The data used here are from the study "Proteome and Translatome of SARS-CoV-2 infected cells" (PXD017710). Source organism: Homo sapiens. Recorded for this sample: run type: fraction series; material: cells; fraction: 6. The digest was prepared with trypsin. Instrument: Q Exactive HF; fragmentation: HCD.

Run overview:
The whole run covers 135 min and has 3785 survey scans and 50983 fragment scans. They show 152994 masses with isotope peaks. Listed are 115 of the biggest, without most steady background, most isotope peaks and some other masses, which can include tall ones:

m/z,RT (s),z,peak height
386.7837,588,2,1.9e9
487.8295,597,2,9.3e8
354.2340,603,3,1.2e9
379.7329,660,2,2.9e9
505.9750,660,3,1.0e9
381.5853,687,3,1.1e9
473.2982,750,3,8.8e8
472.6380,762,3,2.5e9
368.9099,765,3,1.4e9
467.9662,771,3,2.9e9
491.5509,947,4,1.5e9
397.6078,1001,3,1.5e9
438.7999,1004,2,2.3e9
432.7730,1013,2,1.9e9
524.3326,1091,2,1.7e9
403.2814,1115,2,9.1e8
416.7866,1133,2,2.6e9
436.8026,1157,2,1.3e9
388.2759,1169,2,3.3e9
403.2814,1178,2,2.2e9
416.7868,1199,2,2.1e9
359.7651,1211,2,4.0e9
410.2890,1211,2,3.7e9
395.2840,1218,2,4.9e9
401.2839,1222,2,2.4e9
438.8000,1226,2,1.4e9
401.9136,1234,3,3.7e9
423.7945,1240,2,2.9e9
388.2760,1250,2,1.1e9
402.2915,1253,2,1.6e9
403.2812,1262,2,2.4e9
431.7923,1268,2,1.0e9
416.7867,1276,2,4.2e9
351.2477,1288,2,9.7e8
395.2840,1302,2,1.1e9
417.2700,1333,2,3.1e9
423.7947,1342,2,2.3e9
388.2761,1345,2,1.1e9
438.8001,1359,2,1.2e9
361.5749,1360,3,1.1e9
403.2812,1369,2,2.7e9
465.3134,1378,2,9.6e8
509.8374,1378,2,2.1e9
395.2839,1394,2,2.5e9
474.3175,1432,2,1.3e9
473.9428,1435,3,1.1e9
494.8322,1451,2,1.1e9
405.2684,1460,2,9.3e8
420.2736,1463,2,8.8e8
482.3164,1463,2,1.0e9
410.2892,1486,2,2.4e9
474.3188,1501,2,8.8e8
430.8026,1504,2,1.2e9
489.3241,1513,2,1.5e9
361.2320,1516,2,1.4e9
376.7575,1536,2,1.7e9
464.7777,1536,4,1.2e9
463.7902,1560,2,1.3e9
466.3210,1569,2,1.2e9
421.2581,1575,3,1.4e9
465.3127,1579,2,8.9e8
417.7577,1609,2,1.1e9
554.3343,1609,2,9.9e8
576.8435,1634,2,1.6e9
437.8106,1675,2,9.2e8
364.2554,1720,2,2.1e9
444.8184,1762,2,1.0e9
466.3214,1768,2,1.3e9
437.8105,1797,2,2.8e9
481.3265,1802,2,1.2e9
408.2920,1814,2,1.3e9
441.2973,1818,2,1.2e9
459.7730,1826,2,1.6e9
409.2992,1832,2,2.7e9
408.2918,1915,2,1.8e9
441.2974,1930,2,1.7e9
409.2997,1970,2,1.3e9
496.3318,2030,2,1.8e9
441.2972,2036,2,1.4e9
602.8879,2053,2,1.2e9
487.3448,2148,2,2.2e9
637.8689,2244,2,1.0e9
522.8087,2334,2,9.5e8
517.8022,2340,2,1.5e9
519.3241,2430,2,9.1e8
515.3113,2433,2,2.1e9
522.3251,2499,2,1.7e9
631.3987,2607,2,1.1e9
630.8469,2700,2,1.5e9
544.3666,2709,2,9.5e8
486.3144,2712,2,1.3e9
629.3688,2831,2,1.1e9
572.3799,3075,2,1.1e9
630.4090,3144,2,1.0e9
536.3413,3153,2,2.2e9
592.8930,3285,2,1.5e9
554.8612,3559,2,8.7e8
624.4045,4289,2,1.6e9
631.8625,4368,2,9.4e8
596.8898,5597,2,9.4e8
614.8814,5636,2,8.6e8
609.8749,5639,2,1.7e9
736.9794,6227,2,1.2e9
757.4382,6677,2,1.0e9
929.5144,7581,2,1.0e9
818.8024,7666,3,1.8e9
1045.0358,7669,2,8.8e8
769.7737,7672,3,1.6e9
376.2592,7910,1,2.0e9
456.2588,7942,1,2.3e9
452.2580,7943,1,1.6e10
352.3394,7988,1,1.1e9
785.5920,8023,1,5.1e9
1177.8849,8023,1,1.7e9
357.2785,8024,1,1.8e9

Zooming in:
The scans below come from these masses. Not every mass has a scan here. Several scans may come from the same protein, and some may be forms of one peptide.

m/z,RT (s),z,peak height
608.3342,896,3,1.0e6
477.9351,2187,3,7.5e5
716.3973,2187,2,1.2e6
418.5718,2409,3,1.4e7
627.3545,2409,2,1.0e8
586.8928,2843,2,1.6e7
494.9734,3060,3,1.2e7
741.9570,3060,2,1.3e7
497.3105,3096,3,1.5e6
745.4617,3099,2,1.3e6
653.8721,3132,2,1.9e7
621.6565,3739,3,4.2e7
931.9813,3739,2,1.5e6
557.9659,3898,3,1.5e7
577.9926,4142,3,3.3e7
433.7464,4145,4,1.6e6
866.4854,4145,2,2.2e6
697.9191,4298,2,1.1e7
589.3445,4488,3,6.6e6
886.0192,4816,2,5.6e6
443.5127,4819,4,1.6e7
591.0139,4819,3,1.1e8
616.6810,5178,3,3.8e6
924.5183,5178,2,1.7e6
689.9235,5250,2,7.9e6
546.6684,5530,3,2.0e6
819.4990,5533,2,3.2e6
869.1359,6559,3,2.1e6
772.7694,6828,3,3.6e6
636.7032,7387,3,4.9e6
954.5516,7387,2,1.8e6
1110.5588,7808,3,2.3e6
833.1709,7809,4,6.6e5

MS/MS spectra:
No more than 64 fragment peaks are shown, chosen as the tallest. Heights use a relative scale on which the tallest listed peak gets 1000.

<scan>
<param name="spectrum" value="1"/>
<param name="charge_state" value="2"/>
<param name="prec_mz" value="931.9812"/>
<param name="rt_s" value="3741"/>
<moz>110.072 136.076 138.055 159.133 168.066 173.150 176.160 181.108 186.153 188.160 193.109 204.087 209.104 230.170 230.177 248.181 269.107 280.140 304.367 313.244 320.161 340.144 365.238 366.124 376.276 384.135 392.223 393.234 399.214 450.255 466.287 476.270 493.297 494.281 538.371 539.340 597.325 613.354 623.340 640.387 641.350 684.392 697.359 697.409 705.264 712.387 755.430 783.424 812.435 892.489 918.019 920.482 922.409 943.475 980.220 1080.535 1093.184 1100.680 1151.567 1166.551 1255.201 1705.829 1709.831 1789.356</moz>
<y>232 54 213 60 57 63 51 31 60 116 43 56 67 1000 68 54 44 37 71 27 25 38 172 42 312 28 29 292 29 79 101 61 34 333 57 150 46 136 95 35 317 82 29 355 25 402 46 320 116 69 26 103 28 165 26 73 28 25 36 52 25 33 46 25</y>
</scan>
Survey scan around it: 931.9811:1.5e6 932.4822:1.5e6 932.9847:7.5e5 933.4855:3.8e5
Matches:
1. (tmt)-YTFAAHMDGTYK(tmt) (confidence 99%)
From: Transmembrane emp24 domain-containing protein 2 (TMED2, Q15363)
Fragment ions: 376.276 (y1 +K(tmt)), 539.340 (y2 +Y), 640.387 (y3 +T), 697.409 (y4 +G), 812.435 (y5 +D), 943.475 (y6 +M), 1080.535 (y7 +H), 1151.567 (y8 +A), 393.234 (b1 +(tmt)-Y), 494.281 (b2 +T), 641.350 (b3 +F), 712.387 (b4 +A), 783.424 (b5 +A), 920.482 (b6 +H), 1166.551 (b8 +MD), 476.270 (b2-H2O), 623.340 (b3-H2O), 365.238 (a1), 466.287 (a2), 613.354 (a3), 684.392 (a4), 755.430 (a5), 892.489 (a6), 181.108 (int AH-CO), 209.104 (int AH), 269.107 (int HM), 280.140 (int AAH), 320.161 (int TFA), 340.144 (int AHM), 384.135 (int HMD), 110.072 (immonium H), 136.076 (immonium Y), 230.170 (whole tag)

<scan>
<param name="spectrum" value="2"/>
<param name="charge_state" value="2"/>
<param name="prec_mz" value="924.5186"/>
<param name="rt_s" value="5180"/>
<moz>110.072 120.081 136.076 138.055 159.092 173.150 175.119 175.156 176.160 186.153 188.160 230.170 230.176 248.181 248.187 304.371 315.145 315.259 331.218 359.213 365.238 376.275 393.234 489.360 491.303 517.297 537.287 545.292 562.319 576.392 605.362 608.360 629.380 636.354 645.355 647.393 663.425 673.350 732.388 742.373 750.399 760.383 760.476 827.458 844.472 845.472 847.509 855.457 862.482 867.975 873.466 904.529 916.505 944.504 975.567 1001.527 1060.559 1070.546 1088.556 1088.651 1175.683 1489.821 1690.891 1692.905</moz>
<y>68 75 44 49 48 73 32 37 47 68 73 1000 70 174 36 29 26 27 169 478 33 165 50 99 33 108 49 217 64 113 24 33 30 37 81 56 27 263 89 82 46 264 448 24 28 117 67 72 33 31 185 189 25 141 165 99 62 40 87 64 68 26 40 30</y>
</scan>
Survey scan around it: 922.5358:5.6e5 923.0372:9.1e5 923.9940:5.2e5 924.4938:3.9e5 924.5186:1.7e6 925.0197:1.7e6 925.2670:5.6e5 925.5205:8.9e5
Matches:
1. (tmt)-EWQSLAGSPSSK(tmt)L (confidence 99%)
From: Peroxisomal bifunctional enzyme (EHHADH, Q08426)
Fragment ions: 489.360 (y2 +K(tmt)L), 576.392 (y3 +S), 663.425 (y4 +S), 760.476 (y5 +P), 847.509 (y6 +S), 904.529 (y7 +G), 975.567 (y8 +A), 1088.651 (y9 +L), 1175.683 (y10 +S), 1489.821 (y12 +WQ), 359.213 (b1 +(tmt)-E), 545.292 (b2 +W), 673.350 (b3 +Q), 760.383 (b4 +S), 873.466 (b5 +L), 944.504 (b6 +A), 1001.527 (b7 +G), 1088.556 (b8 +S), 742.373 (b4-H2O), 855.457 (b5-H2O), 1070.546 (b8-H2O), 331.218 (a1), 517.297 (a2), 645.355 (a3), 732.388 (a4), 845.472 (a5), 916.505 (a6), 1060.559 (a8), 315.145 (int WQ), 629.380 (int PSSK(tmt)), 159.092 (immonium W), 230.170 (whole tag)

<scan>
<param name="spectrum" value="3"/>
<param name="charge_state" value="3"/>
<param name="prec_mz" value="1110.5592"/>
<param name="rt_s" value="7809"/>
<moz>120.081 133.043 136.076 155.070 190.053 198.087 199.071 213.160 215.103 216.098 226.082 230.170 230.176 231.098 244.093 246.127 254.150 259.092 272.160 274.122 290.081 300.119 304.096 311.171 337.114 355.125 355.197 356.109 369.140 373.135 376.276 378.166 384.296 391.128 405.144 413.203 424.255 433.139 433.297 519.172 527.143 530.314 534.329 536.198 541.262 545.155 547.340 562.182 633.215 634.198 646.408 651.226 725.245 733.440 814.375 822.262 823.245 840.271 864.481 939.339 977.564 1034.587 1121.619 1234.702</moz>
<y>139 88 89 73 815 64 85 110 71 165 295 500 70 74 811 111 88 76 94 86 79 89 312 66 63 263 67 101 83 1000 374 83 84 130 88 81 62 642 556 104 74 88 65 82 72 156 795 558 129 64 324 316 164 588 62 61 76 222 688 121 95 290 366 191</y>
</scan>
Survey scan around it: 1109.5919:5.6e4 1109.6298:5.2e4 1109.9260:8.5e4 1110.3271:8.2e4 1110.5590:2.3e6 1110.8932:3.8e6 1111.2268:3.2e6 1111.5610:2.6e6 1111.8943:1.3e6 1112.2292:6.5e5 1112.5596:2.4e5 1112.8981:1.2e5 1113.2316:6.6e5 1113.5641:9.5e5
Matches:
1. (ac)-M(ox)NEEYDVIVLGTGLTEC(cam)ILSGIMSVNGK(tmt) (confidence 99%)
From: Rab GDP dissociation inhibitor beta (GDI2, P50395)
Fragment ions: 376.276 (y1 +K(tmt)), 433.297 (y2 +G), 547.340 (y3 +N), 646.408 (y4 +V), 733.440 (y5 +S), 864.481 (y6 +M), 977.564 (y7 +I), 1034.587 (y8 +G), 1121.619 (y9 +S), 1234.702 (y10 +L), 190.053 (b1 +(ac)-M(ox)), 304.096 (b2 +N), 433.139 (b3 +E), 562.182 (b4 +E), 725.245 (b5 +Y), 840.271 (b6 +D), 939.339 (b7 +V), 530.314 (y3-NH3), 369.140 (b3-CH4SO), 545.155 (b4-NH3), 822.262 (b6-H2O), 823.245 (b6-NH3), 405.144 (a3), 198.087 (int GTG-H2O), 213.160 (int VI), 215.103 (int DV), 216.098 (int GTG), 226.082 (int NE-H2O), 231.098 (int TE), 244.093 (int NE), 246.127 (int C(cam)I-CO), 254.150 (int LGT-H2O), 259.092 (int EE), 272.160 (int LGT), 274.122 (int C(cam)I), 290.081 (int EC(cam)), 355.125 (int NEE-H2O), 373.135 (int NEE), 378.166 (int YDV), 391.128 (int TEC(cam)), 536.198 (int NEEY), 133.043 (immonium C(cam)), 136.076 (immonium Y), 230.170 (whole tag)

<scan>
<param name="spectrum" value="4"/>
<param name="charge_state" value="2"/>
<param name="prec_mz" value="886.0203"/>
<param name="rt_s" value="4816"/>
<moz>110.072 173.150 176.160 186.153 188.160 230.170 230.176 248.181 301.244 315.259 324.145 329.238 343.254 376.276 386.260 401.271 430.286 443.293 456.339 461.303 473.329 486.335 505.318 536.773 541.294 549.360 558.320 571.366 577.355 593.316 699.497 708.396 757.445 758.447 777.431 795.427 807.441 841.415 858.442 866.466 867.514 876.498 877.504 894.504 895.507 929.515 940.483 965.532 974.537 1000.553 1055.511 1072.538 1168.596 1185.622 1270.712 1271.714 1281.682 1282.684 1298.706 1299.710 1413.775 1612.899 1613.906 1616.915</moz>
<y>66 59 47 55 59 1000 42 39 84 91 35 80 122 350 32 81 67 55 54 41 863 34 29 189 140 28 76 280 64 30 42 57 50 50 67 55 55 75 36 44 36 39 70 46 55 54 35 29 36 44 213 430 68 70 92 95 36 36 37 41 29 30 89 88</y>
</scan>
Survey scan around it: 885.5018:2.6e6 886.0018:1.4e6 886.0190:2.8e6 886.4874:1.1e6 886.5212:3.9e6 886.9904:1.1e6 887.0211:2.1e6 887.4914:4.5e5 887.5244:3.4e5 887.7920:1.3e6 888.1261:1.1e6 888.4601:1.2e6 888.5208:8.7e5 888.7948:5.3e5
Matches:
1. (tmt)-GRDWNVDLIPK(tmt) (confidence 99%)
From: Rab GDP dissociation inhibitor beta (GDI2, P50395) (or a close relative)
Fragment ions: 376.276 (y1 +K(tmt)), 473.329 (y2 +P), 699.497 (y4 +LI), 443.293 (b2 +(tmt)-GR), 558.320 (b3 +D), 858.442 (b5 +WN), 1072.538 (b7 +VD), 536.773 (b7^2+), 1185.622 (b8 +L), 593.316 (b8^2+), 1298.706 (b9 +I), 505.318 (y7-H2O^2+), 541.294 (b3-NH3), 841.415 (b5-NH3), 940.483 (b6-NH3), 1055.511 (b7-NH3), 1168.596 (b8-NH3), 1281.682 (b9-NH3), 1270.712 (a9), 877.504 (precursor-NH3^2+), 230.170 (whole tag), 1271.714 (a9 isotope), 1282.684 (b9-NH3 isotope), 1299.710 (b9 isotope)

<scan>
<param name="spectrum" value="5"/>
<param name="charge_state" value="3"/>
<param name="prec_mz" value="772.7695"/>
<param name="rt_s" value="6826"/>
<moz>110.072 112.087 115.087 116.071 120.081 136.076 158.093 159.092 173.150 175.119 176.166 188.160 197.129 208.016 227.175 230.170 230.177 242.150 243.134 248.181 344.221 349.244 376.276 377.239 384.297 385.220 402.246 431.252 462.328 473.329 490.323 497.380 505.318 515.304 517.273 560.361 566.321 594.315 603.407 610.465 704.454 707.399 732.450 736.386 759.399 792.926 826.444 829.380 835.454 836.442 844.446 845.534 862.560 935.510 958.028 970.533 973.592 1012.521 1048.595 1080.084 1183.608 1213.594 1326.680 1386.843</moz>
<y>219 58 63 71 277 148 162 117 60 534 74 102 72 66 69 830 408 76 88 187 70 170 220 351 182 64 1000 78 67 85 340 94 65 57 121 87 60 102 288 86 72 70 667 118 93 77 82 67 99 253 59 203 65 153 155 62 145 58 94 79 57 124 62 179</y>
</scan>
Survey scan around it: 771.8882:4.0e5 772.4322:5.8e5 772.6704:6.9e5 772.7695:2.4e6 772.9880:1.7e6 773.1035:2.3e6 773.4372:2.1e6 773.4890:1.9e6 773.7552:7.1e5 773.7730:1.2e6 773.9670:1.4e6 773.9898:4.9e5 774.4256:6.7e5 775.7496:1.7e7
Matches:
1. (tmt)-FLLELQISNNRLEDAGVR (confidence 99%)
From: Ribonuclease inhibitor (RNH1, P13489)
Fragment ions: 175.119 (y1 +R), 402.246 (y4 +AGV), 517.273 (y5 +D), 759.399 (y7 +LE), 736.386 (y13^2+), 792.926 (y14^2+ +L), 970.533 (y17^2+ +LLE), 377.239 (b1 +(tmt)-F), 490.323 (b2 +L), 603.407 (b3 +L), 732.450 (b4 +E), 845.534 (b5 +L), 973.592 (b6 +Q), 958.028 (b14^2+), 158.093 (y1-NH3), 385.220 (y4-NH3), 1012.521 (y9-NH3), 1213.594 (y11-NH3), 1326.680 (y12-NH3), 349.244 (a1), 462.328 (a2), 704.454 (a4), 227.175 (int LL), 242.150 (int LQ), 243.134 (int LE), 112.087 (immonium R-NH3), 120.081 (immonium F), 230.170 (whole tag)

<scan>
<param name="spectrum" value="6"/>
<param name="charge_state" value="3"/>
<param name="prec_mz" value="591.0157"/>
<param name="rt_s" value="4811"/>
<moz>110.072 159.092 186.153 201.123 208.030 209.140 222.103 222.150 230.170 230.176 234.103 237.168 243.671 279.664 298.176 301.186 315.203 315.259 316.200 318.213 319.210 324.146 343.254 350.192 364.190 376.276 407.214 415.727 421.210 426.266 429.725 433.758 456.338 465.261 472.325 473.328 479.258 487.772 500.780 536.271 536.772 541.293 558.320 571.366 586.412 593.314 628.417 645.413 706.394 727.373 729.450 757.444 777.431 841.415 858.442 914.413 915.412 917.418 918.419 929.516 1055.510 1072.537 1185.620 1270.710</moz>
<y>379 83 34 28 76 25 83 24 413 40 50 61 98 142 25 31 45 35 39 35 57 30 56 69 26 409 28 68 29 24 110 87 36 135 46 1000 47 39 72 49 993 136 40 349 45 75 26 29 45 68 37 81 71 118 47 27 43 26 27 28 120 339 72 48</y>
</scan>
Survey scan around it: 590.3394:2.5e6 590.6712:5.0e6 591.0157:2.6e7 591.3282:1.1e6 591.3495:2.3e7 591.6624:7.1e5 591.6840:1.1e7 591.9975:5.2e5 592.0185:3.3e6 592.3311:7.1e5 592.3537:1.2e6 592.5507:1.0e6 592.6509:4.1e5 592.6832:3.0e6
Same neutral mass as scan 4, at another charge and at about the same time. Shared peaks include scan 4's b3, b5, b7, b7^2+, b8, b8^2+, y1 and y2.
Matches:
1. (tmt)-GRDWNVDLIPK(tmt) (confidence 99%)
From: Rab GDP dissociation inhibitor beta (GDI2, P50395) (or a close relative)
Fragment ions: 376.276 (y1 +K(tmt)), 473.328 (y2 +P), 237.168 (y2^2+), 586.412 (y3 +I), 222.150 (b2^2+ +(tmt)-GR), 558.320 (b3 +D), 279.664 (b3^2+), 858.442 (b5 +WN), 429.725 (b5^2+), 479.258 (b6^2+ +V), 1072.537 (b7 +D), 536.772 (b7^2+), 1185.620 (b8 +L), 593.314 (b8^2+), 426.266 (b2-NH3), 541.293 (b3-NH3), 727.373 (b4-NH3), 364.190 (b4-NH3^2+), 841.415 (b5-NH3), 421.210 (b5-NH3^2+), 1055.510 (b7-NH3), 159.092 (immonium W), 230.170 (whole tag)

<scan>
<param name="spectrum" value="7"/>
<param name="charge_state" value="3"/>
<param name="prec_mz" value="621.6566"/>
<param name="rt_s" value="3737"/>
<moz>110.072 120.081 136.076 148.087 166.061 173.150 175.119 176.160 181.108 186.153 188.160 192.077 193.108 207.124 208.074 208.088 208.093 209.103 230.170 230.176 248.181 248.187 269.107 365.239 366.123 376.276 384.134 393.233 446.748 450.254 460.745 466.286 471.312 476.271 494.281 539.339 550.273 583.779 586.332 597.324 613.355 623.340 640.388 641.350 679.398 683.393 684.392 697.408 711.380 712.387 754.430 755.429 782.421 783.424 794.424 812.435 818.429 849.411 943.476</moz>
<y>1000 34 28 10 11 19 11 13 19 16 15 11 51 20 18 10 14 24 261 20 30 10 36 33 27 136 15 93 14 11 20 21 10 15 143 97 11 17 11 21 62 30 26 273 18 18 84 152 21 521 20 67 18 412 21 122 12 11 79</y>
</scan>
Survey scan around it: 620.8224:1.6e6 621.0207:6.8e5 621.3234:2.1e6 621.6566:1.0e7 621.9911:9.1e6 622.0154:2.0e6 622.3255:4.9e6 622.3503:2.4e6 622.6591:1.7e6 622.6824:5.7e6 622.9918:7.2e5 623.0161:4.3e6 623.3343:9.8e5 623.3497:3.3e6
The same neutral mass as scan 1, in a different charge state and at about the same time. Shared peaks include that scan's b4, b5, y1, y2, y3, y4, y5 and y6.
Matches:
1. (tmt)-YTFAAHMDGTYK(tmt) (confidence 99%)
From: Transmembrane emp24 domain-containing protein 2 (TMED2, Q15363)
Fragment ions: 376.276 (y1 +K(tmt)), 539.339 (y2 +Y), 640.388 (y3 +T), 697.408 (y4 +G), 812.435 (y5 +D), 943.476 (y6 +M), 393.233 (b1 +(tmt)-Y), 494.281 (b2 +T), 641.350 (b3 +F), 712.387 (b4 +A), 783.424 (b5 +A), 460.745 (b6^2+ +H), 583.779 (b8^2+ +MD), 679.398 (y4-H2O), 794.424 (y5-H2O), 476.271 (b2-H2O), 623.340 (b3-H2O), 365.239 (a1), 466.286 (a2), 613.355 (a3), 684.392 (a4), 755.429 (a5), 181.108 (int AH-CO), 209.103 (int AH), 269.107 (int HM), 384.134 (int HMD), 110.072 (immonium H), 120.081 (immonium F), 136.076 (immonium Y), 230.170 (whole tag)

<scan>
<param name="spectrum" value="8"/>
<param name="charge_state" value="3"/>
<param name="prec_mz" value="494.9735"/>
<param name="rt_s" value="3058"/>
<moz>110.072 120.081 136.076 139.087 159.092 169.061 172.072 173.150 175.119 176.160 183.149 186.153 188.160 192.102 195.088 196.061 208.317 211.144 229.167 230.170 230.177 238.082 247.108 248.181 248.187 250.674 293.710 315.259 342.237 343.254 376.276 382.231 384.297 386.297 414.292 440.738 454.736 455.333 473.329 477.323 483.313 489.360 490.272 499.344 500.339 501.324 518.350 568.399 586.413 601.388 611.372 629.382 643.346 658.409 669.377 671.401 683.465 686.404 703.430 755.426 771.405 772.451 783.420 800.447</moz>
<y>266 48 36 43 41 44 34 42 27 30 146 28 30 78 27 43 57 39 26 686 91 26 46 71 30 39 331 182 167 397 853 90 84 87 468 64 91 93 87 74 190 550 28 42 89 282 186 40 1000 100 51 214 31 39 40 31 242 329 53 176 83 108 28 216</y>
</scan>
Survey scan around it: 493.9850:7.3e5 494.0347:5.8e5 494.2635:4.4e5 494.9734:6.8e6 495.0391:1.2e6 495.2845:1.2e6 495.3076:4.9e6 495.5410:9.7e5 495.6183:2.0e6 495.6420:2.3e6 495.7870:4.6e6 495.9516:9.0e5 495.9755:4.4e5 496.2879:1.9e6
Matches:
1. (tmt)-LASQGNPPLK(tmt) (confidence 99%)
From: Peroxisomal bifunctional enzyme (EHHADH, Q08426)
Fragment ions: 376.276 (y1 +K(tmt)), 489.360 (y2 +L), 586.413 (y3 +P), 293.710 (y3^2+), 683.465 (y4 +P), 342.237 (y4^2+), 343.254 (b1 +(tmt)-L), 414.292 (b2 +A), 501.324 (b3 +S), 629.382 (b4 +Q), 686.404 (b5 +G), 800.447 (b6 +N), 568.399 (y3-H2O), 483.313 (b3-H2O), 611.372 (b4-H2O), 669.377 (b5-NH3), 783.420 (b6-NH3), 315.259 (a1), 386.297 (a2), 473.329 (a3), 601.388 (a4), 658.409 (a5), 772.451 (a6), 172.072 (int GN), 183.149 (int PL-CO), 211.144 (int PL), 230.170 (whole tag)

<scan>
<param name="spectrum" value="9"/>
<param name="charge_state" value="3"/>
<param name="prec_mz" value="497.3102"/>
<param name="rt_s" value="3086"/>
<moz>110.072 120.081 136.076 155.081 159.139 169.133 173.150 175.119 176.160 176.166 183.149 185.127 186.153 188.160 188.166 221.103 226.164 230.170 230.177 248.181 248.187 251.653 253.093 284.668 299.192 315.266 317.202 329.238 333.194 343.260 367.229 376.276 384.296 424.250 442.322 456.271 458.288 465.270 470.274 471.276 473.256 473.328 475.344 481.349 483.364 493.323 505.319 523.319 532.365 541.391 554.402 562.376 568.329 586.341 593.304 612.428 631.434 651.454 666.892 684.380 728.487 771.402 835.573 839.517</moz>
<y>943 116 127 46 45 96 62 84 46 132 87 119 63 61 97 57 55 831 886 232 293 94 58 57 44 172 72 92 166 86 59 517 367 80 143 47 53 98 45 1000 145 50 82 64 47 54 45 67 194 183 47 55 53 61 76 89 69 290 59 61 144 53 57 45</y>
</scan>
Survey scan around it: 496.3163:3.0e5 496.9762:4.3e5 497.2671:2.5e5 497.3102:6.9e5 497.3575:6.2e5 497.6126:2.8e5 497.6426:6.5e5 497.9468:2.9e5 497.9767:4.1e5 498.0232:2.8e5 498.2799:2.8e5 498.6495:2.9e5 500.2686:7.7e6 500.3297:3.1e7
Matches:
1. (tmt)-SPGPPPPVGVK(tmt) (confidence 99%)
From: Probable E3 ubiquitin-protein ligase IRF2BPL (IRF2BPL, Q9H1B7)
Fragment ions: 376.276 (y1 +K(tmt)), 475.344 (y2 +V), 532.365 (y3 +G), 631.434 (y4 +V), 728.487 (y5 +P), 317.202 (b1 +(tmt)-S), 471.276 (b3 +PG), 568.329 (b4 +P), 230.170 (whole tag)

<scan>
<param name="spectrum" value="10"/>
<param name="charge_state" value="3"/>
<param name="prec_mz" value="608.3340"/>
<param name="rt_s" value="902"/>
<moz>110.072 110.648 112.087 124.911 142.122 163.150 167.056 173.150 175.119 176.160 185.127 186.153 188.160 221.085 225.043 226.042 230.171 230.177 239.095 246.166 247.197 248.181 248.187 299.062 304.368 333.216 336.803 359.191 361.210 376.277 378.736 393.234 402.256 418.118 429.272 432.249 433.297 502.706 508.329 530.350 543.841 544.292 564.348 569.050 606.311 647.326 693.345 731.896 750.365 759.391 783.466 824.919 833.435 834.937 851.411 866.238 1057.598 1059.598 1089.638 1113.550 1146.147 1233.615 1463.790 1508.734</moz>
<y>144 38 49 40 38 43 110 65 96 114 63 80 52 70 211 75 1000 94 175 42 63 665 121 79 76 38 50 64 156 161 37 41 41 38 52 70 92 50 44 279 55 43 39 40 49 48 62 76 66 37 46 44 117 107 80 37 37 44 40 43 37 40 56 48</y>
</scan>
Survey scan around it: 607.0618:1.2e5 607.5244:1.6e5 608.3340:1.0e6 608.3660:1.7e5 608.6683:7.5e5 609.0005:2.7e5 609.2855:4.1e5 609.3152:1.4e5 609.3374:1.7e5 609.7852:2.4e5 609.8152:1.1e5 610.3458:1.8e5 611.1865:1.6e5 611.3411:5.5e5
Matches:
1. (tmt)-MASSSGTATNRPGK(tmt) (confidence 99%)
From: MAX gene-associated protein (MGA, Q8IWI9)
Fragment ions: 376.277 (y1 +K(tmt)), 433.297 (y2 +G), 530.350 (y3 +P), 731.896 (y13^2+), 361.210 (b1 +(tmt)-M), 432.249 (b2 +A), 606.311 (b4 +SS), 693.345 (b5 +S), 750.365 (b6 +G), 851.411 (b7 +T), 647.326 (b11^2+), 783.466 (y5-NH3), 333.216 (a1), 112.087 (immonium R-NH3), 230.171 (whole tag)

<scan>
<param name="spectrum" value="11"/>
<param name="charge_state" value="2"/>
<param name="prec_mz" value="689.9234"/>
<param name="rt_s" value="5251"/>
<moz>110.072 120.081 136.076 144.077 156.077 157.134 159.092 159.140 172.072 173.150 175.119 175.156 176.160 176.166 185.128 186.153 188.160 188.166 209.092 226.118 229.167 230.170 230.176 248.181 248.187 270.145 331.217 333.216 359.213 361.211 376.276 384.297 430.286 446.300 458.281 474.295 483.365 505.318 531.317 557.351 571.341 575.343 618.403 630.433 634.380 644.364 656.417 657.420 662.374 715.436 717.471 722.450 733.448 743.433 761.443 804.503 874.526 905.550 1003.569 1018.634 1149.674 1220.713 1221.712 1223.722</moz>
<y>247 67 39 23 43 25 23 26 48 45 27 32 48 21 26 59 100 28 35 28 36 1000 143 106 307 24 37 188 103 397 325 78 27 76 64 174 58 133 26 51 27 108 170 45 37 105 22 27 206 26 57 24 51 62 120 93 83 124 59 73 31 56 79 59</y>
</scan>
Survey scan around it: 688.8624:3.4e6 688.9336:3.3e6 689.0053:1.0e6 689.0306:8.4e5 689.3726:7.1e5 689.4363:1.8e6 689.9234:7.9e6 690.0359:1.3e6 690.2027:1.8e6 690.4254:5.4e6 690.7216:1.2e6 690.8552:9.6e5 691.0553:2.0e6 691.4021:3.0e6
Matches:
1. (tmt)-MITSVLEK(tmt) (confidence 99%)
From: Peroxisomal bifunctional enzyme (EHHADH, Q08426)
Fragment ions: 376.276 (y1 +K(tmt)), 505.318 (y2 +E), 618.403 (y3 +L), 717.471 (y4 +V), 804.503 (y5 +S), 905.550 (y6 +T), 1018.634 (y7 +I), 361.211 (b1 +(tmt)-M), 474.295 (b2 +I), 575.343 (b3 +T), 662.374 (b4 +S), 761.443 (b5 +V), 874.526 (b6 +L), 1003.569 (b7 +E), 644.364 (b4-H2O), 743.433 (b5-H2O), 333.216 (a1), 446.300 (a2), 634.380 (a4), 733.448 (a5), 230.170 (whole tag)

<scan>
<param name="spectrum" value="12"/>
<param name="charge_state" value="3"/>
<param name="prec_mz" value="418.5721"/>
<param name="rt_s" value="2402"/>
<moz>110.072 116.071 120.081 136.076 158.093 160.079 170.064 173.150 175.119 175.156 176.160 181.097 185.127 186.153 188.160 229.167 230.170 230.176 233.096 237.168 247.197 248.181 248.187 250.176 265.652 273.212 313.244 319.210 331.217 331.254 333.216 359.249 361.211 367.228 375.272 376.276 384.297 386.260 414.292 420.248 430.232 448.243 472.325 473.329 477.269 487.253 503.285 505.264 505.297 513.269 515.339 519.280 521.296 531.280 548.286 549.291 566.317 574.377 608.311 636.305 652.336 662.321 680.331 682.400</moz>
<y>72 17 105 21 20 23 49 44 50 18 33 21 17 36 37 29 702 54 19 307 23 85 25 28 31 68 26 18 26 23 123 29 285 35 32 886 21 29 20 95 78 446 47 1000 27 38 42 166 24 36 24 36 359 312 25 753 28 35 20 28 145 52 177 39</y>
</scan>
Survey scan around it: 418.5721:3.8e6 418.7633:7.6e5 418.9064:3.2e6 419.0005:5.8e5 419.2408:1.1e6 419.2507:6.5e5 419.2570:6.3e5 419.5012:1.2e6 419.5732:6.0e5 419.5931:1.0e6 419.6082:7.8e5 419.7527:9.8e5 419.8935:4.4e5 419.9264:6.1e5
Matches:
1. (tmt)-MSTMTPK(tmt) (confidence 99%)
From: Transmembrane emp24 domain-containing protein 2 (TMED2, Q15363)
Fragment ions: 376.276 (y1 +K(tmt)), 473.329 (y2 +P), 237.168 (y2^2+), 574.377 (y3 +T), 361.211 (b1 +(tmt)-M), 448.243 (b2 +S), 549.291 (b3 +T), 680.331 (b4 +M), 359.249 (y1-NH3), 430.232 (b2-H2O), 531.280 (b3-H2O), 662.321 (b4-H2O), 333.216 (a1), 420.248 (a2), 521.296 (a3), 652.336 (a4), 233.096 (int TM), 230.170 (whole tag)

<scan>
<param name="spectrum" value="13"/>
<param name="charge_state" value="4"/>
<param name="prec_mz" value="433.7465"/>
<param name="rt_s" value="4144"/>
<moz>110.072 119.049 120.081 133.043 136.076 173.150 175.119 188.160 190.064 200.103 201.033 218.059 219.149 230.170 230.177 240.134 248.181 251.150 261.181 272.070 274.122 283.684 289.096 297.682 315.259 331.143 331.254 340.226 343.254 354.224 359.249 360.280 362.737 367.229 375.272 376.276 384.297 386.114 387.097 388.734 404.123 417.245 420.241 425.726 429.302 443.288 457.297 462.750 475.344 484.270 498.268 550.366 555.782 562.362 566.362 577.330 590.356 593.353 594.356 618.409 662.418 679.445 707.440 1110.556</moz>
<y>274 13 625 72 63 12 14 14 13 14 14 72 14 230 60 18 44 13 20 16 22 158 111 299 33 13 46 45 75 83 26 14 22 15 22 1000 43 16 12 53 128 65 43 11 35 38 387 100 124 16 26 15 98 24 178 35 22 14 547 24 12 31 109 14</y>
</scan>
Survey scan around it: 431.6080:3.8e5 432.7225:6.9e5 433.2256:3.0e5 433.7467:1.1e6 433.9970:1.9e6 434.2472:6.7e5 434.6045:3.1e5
Matches:
1. (tmt)-LNHLC(cam)GADFVK(tmt) (confidence 99%)
From: Phosphoacetylglucosamine mutase (PGM3, O95394)
Fragment ions: 376.276 (y1 +K(tmt)), 475.344 (y2 +V), 343.254 (b1 +(tmt)-L), 457.297 (b2 +N), 594.356 (b3 +H), 297.682 (b3^2+), 707.440 (b4 +L), 354.224 (b4^2+), 462.750 (b6^2+ +C(cam)G), 498.268 (b7^2+ +A), 1110.556 (b8 +D), 555.782 (b8^2+), 359.249 (y1-NH3), 577.330 (b3-NH3), 425.726 (b5-NH3^2+), 315.259 (a1), 429.302 (a2), 566.362 (a3), 679.445 (a4), 190.064 (int C(cam)G-CO), 218.059 (int C(cam)G), 251.150 (int HL), 274.122 (int LC(cam)), 289.096 (int C(cam)GA), 331.143 (int LC(cam)G), 404.123 (int C(cam)GAD), 110.072 (immonium H), 120.081 (immonium F), 133.043 (immonium C(cam)), 230.170 (whole tag)

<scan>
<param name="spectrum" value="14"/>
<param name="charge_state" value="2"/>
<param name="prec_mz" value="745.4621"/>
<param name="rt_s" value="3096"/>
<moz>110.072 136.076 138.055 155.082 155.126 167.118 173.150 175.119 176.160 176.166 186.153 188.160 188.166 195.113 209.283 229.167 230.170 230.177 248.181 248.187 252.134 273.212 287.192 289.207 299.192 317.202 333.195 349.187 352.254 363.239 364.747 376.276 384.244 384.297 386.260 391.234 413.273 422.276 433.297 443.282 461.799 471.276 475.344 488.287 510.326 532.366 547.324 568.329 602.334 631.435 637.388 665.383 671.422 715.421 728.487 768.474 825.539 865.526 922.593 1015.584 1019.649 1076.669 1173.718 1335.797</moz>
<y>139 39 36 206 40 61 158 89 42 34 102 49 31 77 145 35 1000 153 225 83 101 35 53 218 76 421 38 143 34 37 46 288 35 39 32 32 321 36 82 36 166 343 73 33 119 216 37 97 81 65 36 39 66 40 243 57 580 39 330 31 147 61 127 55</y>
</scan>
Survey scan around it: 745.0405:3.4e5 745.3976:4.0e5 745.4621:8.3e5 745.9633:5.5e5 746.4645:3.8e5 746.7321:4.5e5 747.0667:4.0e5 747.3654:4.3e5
The same neutral mass as scan 9, in a different charge state and at about the same time. Recurring here: that scan's b1, b3, b4, y1, y2, y3, y4 and y5.
Matches:
1. (tmt)-SPGPPPPVGVK(tmt) (confidence 99%)
From: Probable E3 ubiquitin-protein ligase IRF2BPL (IRF2BPL, Q9H1B7)
Fragment ions: 376.276 (y1 +K(tmt)), 475.344 (y2 +V), 532.366 (y3 +G), 631.435 (y4 +V), 728.487 (y5 +P), 364.747 (y5^2+), 825.539 (y6 +P), 413.273 (y6^2+), 922.593 (y7 +P), 461.799 (y7^2+), 1019.649 (y8 +P), 510.326 (y8^2+), 1076.669 (y9 +G), 1173.718 (y10 +P), 317.202 (b1 +(tmt)-S), 471.276 (b3 +PG), 568.329 (b4 +P), 665.383 (b5 +P), 1015.584 (b9), 289.207 (a1), 386.260 (a2), 443.282 (a3), 637.388 (a5), 155.082 (int PG), 167.118 (int PP-CO), 195.113 (int PP), 252.134 (int PGP), 349.187 (int PGPP), 391.234 (int PPPV), 488.287 (int PPPPV), 547.324 (int PPPVGV), 230.170 (whole tag)

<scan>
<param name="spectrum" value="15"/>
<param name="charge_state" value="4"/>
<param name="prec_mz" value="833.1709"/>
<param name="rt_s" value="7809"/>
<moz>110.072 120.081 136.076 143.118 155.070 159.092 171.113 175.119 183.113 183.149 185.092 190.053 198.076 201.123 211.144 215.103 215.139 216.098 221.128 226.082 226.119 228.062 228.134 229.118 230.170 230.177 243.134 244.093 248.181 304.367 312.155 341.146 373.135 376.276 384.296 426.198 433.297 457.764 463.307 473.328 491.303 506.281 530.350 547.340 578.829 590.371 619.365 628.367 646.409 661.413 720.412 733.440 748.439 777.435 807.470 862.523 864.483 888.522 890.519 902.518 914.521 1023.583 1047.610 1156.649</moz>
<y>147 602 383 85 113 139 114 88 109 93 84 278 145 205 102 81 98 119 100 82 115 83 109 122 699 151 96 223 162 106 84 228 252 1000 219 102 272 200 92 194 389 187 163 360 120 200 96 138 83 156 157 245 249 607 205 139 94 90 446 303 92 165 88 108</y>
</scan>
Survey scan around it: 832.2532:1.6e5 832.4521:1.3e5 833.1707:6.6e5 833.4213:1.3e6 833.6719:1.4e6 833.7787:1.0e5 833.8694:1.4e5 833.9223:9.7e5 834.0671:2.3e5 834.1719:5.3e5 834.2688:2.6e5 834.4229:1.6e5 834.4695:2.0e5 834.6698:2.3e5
Same neutral mass as scan 3, at another charge and at about the same time. The peaks in common include scan 3's b1, y1, y2, y3, y4, y5 and y6.
Matches:
1. (ac)-M(ox)NEEYDVIVLGTGLTEC(cam)ILSGIMSVNGK(tmt) (confidence 90%)
From: Rab GDP dissociation inhibitor beta (GDI2, P50395)
Fragment ions: 376.276 (y1 +K(tmt)), 433.297 (y2 +G), 547.340 (y3 +N), 646.409 (y4 +V), 733.440 (y5 +S), 864.483 (y6 +M), 190.053 (b1 +(ac)-M(ox)), 216.098 (int GTG), 373.135 (int NEE), 136.076 (immonium Y), 230.170 (whole tag)

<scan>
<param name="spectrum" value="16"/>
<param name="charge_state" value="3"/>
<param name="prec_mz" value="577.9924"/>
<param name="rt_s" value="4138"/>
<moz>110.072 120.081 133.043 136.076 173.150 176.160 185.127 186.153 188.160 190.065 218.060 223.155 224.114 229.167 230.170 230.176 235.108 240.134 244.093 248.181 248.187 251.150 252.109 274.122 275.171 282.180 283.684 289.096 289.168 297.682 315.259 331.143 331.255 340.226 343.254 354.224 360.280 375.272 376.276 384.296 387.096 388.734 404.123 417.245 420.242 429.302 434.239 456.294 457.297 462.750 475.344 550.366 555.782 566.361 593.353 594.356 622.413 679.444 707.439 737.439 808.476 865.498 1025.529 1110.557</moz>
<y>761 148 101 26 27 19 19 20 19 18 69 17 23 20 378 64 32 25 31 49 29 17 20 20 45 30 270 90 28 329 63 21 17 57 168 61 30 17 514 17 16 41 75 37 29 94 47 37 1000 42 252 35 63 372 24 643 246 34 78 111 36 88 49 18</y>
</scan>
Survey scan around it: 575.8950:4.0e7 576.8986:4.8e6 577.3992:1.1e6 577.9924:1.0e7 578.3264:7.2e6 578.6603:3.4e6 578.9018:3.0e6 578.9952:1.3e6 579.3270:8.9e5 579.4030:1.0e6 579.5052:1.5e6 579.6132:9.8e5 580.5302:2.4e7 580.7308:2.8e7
Same neutral mass as scan 13, in a different charge state and at about the same time. Shared peaks include that scan's b3^2+, b4, b4^2+, b6^2+, b8, b8^2+, y1 and y2.
Matches:
1. (tmt)-LNHLC(cam)GADFVK(tmt) (confidence 99%)
From: Phosphoacetylglucosamine mutase (PGM3, O95394)
Fragment ions: 376.276 (y1 +K(tmt)), 475.344 (y2 +V), 622.413 (y3 +F), 737.439 (y4 +D), 808.476 (y5 +A), 865.498 (y6 +G), 1025.529 (y7 +C(cam)), 343.254 (b1 +(tmt)-L), 457.297 (b2 +N), 594.356 (b3 +H), 297.682 (b3^2+), 707.439 (b4 +L), 354.224 (b4^2+), 434.239 (b5^2+ +C(cam)), 462.750 (b6^2+ +G), 1110.557 (b8 +AD), 555.782 (b8^2+), 289.168 (b3-NH3^2+), 315.259 (a1), 429.302 (a2), 566.361 (a3), 679.444 (a4), 190.065 (int C(cam)G-CO), 218.060 (int C(cam)G), 223.155 (int HL-CO), 224.114 (int NH-CO), 244.093 (int GAD), 251.150 (int HL), 252.109 (int NH), 274.122 (int LC(cam)), 289.096 (int C(cam)GA), 331.143 (int LC(cam)G), 404.123 (int C(cam)GAD), 110.072 (immonium H), 120.081 (immonium F), 133.043 (immonium C(cam)), 230.170 (whole tag)

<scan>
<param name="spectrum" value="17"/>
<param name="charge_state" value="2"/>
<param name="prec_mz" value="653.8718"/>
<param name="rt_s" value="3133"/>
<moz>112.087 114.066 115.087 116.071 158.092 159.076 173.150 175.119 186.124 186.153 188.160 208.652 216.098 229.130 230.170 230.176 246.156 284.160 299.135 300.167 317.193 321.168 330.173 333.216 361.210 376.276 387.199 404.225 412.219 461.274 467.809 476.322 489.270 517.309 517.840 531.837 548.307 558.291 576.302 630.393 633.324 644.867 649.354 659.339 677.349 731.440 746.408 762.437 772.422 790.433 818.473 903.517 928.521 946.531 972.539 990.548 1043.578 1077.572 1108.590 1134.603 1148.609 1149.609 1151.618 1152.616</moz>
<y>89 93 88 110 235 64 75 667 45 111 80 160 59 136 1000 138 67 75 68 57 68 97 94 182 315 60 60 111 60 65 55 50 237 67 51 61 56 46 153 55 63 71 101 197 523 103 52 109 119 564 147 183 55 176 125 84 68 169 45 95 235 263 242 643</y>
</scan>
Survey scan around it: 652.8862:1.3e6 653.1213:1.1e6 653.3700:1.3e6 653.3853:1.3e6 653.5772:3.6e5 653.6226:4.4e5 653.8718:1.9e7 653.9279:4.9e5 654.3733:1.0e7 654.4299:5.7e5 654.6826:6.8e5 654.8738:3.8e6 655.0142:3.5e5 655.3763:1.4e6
Matches:
1. (tmt)-MQSTLISAAR (confidence 99%)
From: DNA mismatch repair protein Msh2 (MSH2, P43246)
Fragment ions: 175.119 (y1 +R), 246.156 (y2 +A), 317.193 (y3 +A), 404.225 (y4 +S), 517.309 (y5 +I), 630.393 (y6 +L), 731.440 (y7 +T), 818.473 (y8 +S), 946.531 (y9 +Q), 361.210 (b1 +(tmt)-M), 489.270 (b2 +Q), 576.302 (b3 +S), 677.349 (b4 +T), 790.433 (b5 +L), 903.517 (b6 +I), 990.548 (b7 +S), 158.092 (y1-NH3), 229.130 (y2-NH3), 300.167 (y3-NH3), 387.199 (y4-NH3), 928.521 (y9-H2O), 558.291 (b3-H2O), 659.339 (b4-H2O), 772.422 (b5-H2O), 972.539 (b7-H2O), 1043.578 (b8-H2O), 333.216 (a1), 461.274 (a2), 548.307 (a3), 649.354 (a4), 762.437 (a5), 644.867 (precursor-H2O^2+), 159.076 (int SA), 216.098 (int QS), 112.087 (immonium R-NH3), 230.170 (whole tag)

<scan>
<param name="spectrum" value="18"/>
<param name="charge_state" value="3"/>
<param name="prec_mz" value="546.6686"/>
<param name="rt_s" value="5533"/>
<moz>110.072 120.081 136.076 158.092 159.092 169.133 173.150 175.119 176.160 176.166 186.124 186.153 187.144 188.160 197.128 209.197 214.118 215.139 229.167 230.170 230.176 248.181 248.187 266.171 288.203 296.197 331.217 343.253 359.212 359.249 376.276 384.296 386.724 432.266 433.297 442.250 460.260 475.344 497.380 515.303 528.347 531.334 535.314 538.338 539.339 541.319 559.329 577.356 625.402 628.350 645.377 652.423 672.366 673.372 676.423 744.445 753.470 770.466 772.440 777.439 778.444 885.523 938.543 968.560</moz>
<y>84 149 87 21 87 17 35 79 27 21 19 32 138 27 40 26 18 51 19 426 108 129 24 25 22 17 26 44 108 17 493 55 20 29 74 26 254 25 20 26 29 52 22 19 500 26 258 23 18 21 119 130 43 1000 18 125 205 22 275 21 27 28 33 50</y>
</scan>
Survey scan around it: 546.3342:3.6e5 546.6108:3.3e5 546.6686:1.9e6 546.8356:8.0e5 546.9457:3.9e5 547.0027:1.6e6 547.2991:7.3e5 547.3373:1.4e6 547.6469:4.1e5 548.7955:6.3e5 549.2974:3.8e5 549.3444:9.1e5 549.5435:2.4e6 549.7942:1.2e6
Matches:
1. (tmt)-ETVNVITLYK(tmt) (confidence 99%)
From: Tumor susceptibility gene 101 protein (TSG101, Q99816)
Fragment ions: 376.276 (y1 +K(tmt)), 539.339 (y2 +Y), 652.423 (y3 +L), 753.470 (y4 +T), 359.212 (b1 +(tmt)-E), 460.260 (b2 +T), 559.329 (b3 +V), 673.372 (b4 +N), 772.440 (b5 +V), 885.523 (b6 +I), 359.249 (y1-NH3), 442.250 (b2-H2O), 541.319 (b3-H2O), 968.560 (b7-H2O), 331.217 (a1), 432.266 (a2), 531.334 (a3), 645.377 (a4), 744.445 (a5), 186.124 (int VN-CO), 187.144 (int IT-CO), 197.128 (int IT-H2O), 214.118 (int VN), 215.139 (int IT), 136.076 (immonium Y), 230.170 (whole tag)

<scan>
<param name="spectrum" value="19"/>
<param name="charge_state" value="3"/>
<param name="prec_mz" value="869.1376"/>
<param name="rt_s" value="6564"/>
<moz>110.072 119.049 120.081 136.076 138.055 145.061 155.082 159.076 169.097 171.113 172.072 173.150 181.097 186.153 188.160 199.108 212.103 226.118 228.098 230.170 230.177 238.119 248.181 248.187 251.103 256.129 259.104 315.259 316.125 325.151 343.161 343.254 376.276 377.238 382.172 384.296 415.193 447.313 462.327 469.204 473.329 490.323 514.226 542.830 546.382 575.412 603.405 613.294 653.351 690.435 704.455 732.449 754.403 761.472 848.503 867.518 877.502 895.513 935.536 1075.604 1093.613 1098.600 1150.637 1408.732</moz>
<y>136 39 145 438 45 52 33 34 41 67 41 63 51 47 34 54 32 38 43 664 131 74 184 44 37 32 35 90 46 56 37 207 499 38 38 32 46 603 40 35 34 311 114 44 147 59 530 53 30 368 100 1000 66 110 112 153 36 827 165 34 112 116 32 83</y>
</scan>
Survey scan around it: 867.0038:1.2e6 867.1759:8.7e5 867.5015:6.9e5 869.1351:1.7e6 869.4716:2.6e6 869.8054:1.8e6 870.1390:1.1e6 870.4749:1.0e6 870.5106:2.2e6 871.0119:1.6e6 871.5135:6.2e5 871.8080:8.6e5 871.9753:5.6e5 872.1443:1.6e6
Matches:
1. (tmt)-LFIEYPTGSGNVYSSASGVAK(tmt) (confidence 99%)
From: Probable E3 ubiquitin-protein ligase IRF2BPL (IRF2BPL, Q9H1B7)
Fragment ions: 376.276 (y1 +K(tmt)), 447.313 (y2 +A), 546.382 (y3 +V), 690.435 (y5 +SG), 761.472 (y6 +A), 848.503 (y7 +S), 935.536 (y8 +S), 1098.600 (y9 +Y), 343.254 (b1 +(tmt)-L), 490.323 (b2 +F), 603.405 (b3 +I), 732.449 (b4 +E), 895.513 (b5 +Y), 1093.613 (b7 +PT), 1150.637 (b8 +G), 1408.732 (b11 +SGN), 877.502 (b5-H2O), 1075.604 (b7-H2O), 315.259 (a1), 462.327 (a2), 575.412 (a3), 704.455 (a4), 867.518 (a5), 145.061 (int GS), 159.076 (int TG), 171.113 (int VA), 172.072 (int GN), 181.097 (int PT-H2O), 199.108 (int PT), 238.119 (int PTG-H2O), 251.103 (int YS), 256.129 (int PTG), 259.104 (int SGN), 316.125 (int GSGN), 343.161 (int PTGS), 514.226 (int PTGSGN), 120.081 (immonium F), 136.076 (immonium Y), 230.170 (whole tag)

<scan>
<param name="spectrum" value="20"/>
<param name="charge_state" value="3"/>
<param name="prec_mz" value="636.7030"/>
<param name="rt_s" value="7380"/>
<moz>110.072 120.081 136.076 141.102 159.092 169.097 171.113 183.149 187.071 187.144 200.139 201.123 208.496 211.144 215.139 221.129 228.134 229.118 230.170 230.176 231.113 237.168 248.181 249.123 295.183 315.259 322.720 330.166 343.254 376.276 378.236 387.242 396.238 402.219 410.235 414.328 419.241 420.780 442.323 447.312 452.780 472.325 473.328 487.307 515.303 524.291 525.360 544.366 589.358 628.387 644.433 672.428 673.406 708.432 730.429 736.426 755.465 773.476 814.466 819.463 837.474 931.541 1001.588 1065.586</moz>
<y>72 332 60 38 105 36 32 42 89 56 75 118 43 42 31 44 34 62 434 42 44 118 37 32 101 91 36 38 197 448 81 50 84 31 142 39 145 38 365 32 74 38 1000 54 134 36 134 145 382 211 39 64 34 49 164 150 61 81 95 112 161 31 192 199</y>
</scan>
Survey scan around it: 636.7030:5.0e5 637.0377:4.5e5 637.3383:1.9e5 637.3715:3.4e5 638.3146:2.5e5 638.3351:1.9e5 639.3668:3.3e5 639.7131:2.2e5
Matches:
1. (tmt)-IVM(ox)FTIDIGEAPK(tmt) (confidence 99%)
From: Transmembrane emp24 domain-containing protein 2 (TMED2, Q15363)
Fragment ions: 376.276 (y1 +K(tmt)), 473.328 (y2 +P), 237.168 (y2^2+), 544.366 (y3 +A), 673.406 (y4 +E), 730.429 (y5 +G), 343.254 (b1 +(tmt)-I), 442.323 (b2 +V), 589.358 (b3 +M(ox)), 736.426 (b4 +F), 837.474 (b5 +T), 1065.586 (b7 +ID), 525.360 (b3-CH4SO), 672.428 (b4-CH4SO), 773.476 (b5-CH4SO), 819.463 (b5-H2O), 1001.588 (b7-CH4SO), 315.259 (a1), 414.328 (a2), 708.432 (a4), 141.102 (int AP-CO), 169.097 (int AP), 171.113 (int IG), 187.071 (int GE), 187.144 (int TI-CO), 201.123 (int ID-CO), 215.139 (int TI), 221.129 (int FT-CO), 229.118 (int ID), 231.113 (int FT-H2O), 249.123 (int FT), 330.166 (int TID), 120.081 (immonium F), 230.170 (whole tag)

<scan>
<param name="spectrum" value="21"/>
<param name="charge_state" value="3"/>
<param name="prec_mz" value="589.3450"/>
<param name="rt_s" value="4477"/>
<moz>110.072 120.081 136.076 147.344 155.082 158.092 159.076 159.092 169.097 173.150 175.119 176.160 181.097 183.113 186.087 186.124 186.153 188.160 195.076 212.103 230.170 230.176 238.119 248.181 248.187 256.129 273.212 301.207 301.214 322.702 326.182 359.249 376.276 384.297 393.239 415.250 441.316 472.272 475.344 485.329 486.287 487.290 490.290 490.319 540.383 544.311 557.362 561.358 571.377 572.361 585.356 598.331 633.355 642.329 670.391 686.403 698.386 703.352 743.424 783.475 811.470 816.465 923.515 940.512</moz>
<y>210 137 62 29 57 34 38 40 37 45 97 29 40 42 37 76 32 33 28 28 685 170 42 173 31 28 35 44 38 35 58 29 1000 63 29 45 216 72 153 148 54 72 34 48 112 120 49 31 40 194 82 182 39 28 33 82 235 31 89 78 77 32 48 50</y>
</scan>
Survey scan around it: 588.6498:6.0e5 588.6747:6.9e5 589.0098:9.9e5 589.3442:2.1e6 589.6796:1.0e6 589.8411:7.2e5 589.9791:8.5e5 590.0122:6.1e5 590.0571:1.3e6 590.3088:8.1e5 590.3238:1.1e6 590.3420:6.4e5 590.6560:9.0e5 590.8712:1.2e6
Matches:
1. (tmt)-GQGLTGPTLLPGTPAR as its M+1 isotope (confidence 85%)
From: Peroxisomal bifunctional enzyme (EHHADH, Q08426)
Fragment ions: 175.119 (y1 +R), 598.331 (y6), 415.250 (b2 +(tmt)-GQ), 472.272 (b3 +G), 585.356 (b4 +L), 686.403 (b5 +T), 743.424 (b6 +G), 158.092 (y1-NH3), 326.182 (y3-NH3), 923.515 (b8-H2O), 557.362 (a4), 230.170 (whole tag)

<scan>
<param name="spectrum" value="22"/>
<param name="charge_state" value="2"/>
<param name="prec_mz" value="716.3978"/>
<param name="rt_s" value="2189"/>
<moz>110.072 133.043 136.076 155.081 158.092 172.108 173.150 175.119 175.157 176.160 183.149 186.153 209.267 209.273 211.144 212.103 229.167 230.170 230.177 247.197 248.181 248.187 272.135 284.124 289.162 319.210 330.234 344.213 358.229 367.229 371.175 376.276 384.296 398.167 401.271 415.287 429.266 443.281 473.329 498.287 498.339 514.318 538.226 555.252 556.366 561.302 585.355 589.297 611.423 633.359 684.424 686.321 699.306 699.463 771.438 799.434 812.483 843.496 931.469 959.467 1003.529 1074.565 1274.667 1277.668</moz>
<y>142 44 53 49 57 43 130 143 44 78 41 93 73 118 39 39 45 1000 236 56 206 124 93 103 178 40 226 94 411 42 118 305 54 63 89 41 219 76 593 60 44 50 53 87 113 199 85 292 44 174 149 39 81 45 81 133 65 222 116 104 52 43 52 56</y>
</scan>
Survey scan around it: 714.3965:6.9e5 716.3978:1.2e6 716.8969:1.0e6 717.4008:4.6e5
Matches:
1. (tmt)-QAC(cam)PLC(cam)PK(tmt) (confidence 99%)
From: tRNA (guanine(27)-N(2))-dimethyltransferase (TRMT1L, Q7Z2T5)
Fragment ions: 376.276 (y1 +K(tmt)), 473.329 (y2 +P), 633.359 (y3 +C(cam)), 843.496 (y5 +PL), 1003.529 (y6 +C(cam)), 1074.565 (y7 +A), 358.229 (b1 +(tmt)-Q), 429.266 (b2 +A), 589.297 (b3 +C(cam)), 799.434 (b5 +PL), 959.467 (b6 +C(cam)), 330.234 (a1), 401.271 (a2), 561.302 (a3), 771.438 (a5), 931.469 (a6), 371.175 (int C(cam)PL), 133.043 (immonium C(cam)), 230.170 (whole tag)

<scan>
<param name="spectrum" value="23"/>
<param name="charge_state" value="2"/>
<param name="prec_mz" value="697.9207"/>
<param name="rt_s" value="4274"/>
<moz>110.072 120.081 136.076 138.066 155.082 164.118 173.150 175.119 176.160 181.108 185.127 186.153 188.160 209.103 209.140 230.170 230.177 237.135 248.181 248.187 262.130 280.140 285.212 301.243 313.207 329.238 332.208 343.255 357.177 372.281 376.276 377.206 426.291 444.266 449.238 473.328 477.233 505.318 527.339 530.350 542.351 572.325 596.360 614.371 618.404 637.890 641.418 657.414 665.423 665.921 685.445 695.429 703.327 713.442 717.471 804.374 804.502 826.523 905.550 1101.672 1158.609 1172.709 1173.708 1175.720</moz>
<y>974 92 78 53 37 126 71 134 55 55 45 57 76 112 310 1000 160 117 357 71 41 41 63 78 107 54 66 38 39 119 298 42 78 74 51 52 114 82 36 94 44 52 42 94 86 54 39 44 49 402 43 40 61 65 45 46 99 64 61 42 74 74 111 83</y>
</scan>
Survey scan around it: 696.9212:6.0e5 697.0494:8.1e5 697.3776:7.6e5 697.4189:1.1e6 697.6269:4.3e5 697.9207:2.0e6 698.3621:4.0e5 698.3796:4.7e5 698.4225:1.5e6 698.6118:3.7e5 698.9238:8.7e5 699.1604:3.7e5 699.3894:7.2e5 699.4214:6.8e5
Relative to scan 11, this peptide measures about 15.99 Da heavier. Recurring here: that scan's y1, y2, y3, y4, y5 and y6. Moved by the same mass: scan 11's b1 to 377.206.
Matches:
1. (tmt)-M(ox)ITSVLEK(tmt) (confidence 90%)
From: Peroxisomal bifunctional enzyme (EHHADH, Q08426)
Fragment ions: 376.276 (y1 +K(tmt)), 505.318 (y2 +E), 618.404 (y3 +L), 717.471 (y4 +V), 804.502 (y5 +S), 905.550 (y6 +T), 377.206 (b1 +(tmt)-M(ox)), 426.291 (b2-CH4SO), 527.339 (b3-CH4SO), 614.371 (b4-CH4SO), 713.442 (b5-CH4SO), 826.523 (b6-CH4SO), 665.921 (precursor-CH4SO^2+), 230.170 (whole tag)

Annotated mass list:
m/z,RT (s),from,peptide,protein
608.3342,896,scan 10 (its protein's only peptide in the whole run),(tmt)-MASSSGTATNRPGK(tmt),MGA (rests on one peptide)
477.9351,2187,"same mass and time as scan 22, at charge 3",(tmt)-QAC(cam)PLC(cam)PK(tmt),TRMT1L
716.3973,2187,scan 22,(tmt)-QAC(cam)PLC(cam)PK(tmt),TRMT1L
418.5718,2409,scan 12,(tmt)-MSTMTPK(tmt),TMED2
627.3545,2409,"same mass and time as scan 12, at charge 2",(tmt)-MSTMTPK(tmt),TMED2
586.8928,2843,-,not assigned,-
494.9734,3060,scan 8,(tmt)-LASQGNPPLK(tmt),EHHADH
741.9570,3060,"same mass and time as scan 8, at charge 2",(tmt)-LASQGNPPLK(tmt),EHHADH
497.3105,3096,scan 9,(tmt)-SPGPPPPVGVK(tmt),IRF2BPL
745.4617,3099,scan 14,(tmt)-SPGPPPPVGVK(tmt),IRF2BPL
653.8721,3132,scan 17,(tmt)-MQSTLISAAR,MSH2
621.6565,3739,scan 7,(tmt)-YTFAAHMDGTYK(tmt),TMED2
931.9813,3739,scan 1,(tmt)-YTFAAHMDGTYK(tmt),TMED2
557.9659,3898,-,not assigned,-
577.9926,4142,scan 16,(tmt)-LNHLC(cam)GADFVK(tmt),PGM3
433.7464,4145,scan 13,(tmt)-LNHLC(cam)GADFVK(tmt),PGM3
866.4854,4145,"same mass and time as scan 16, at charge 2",(tmt)-LNHLC(cam)GADFVK(tmt),PGM3
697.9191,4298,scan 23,(tmt)-M(ox)ITSVLEK(tmt),EHHADH
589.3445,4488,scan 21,(tmt)-GQGLTGPTLLPGTPAR as its M+1 isotope,EHHADH
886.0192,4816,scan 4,(tmt)-GRDWNVDLIPK(tmt),GDI2 (or a close relative)
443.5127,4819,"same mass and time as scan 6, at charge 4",(tmt)-GRDWNVDLIPK(tmt),GDI2 (or a close relative)
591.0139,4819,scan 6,(tmt)-GRDWNVDLIPK(tmt),GDI2 (or a close relative)
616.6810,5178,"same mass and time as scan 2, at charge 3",(tmt)-EWQSLAGSPSSK(tmt)L,EHHADH
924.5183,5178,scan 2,(tmt)-EWQSLAGSPSSK(tmt)L,EHHADH
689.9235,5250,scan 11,(tmt)-MITSVLEK(tmt),EHHADH
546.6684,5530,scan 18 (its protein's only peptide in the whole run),(tmt)-ETVNVITLYK(tmt),TSG101 (rests on one peptide)
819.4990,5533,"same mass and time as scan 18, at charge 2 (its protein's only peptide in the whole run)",(tmt)-ETVNVITLYK(tmt),TSG101 (rests on one peptide)
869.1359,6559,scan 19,(tmt)-LFIEYPTGSGNVYSSASGVAK(tmt),IRF2BPL
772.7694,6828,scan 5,(tmt)-FLLELQISNNRLEDAGVR,RNH1
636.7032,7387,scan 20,(tmt)-IVM(ox)FTIDIGEAPK(tmt),TMED2
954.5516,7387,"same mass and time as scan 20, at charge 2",(tmt)-IVM(ox)FTIDIGEAPK(tmt),TMED2
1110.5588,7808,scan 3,(ac)-M(ox)NEEYDVIVLGTGLTEC(cam)ILSGIMSVNGK(tmt),GDI2
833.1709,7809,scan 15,(ac)-M(ox)NEEYDVIVLGTGLTEC(cam)ILSGIMSVNGK(tmt),GDI2

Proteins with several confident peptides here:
- Scans 1, 7, 12 and 20: 3 peptides of Transmembrane emp24 domain-containing protein 2 (TMED2, Q15363). These scans cover residues 80-91 and 98-117 of its 201 residues.
- Scans 2, 8, 11, 21 and 23: 4 peptides of Peroxisomal bifunctional enzyme (EHHADH, Q08426). These scans cover residues 339-346, 536-551 and 701-723 of its 723 residues.
- Scans 3, 4, 6 and 15: 2 peptides of Rab GDP dissociation inhibitor beta (GDI2, P50395). These scans cover residues 1-28 and 69-79 of its 445 residues. 1 of the peptides could also come from a close relative.
- Scans 9, 14 and 19: 2 peptides of Probable E3 ubiquitin-protein ligase IRF2BPL (IRF2BPL, Q9H1B7). These scans cover residues 69-79 and 419-439 of its 796 residues.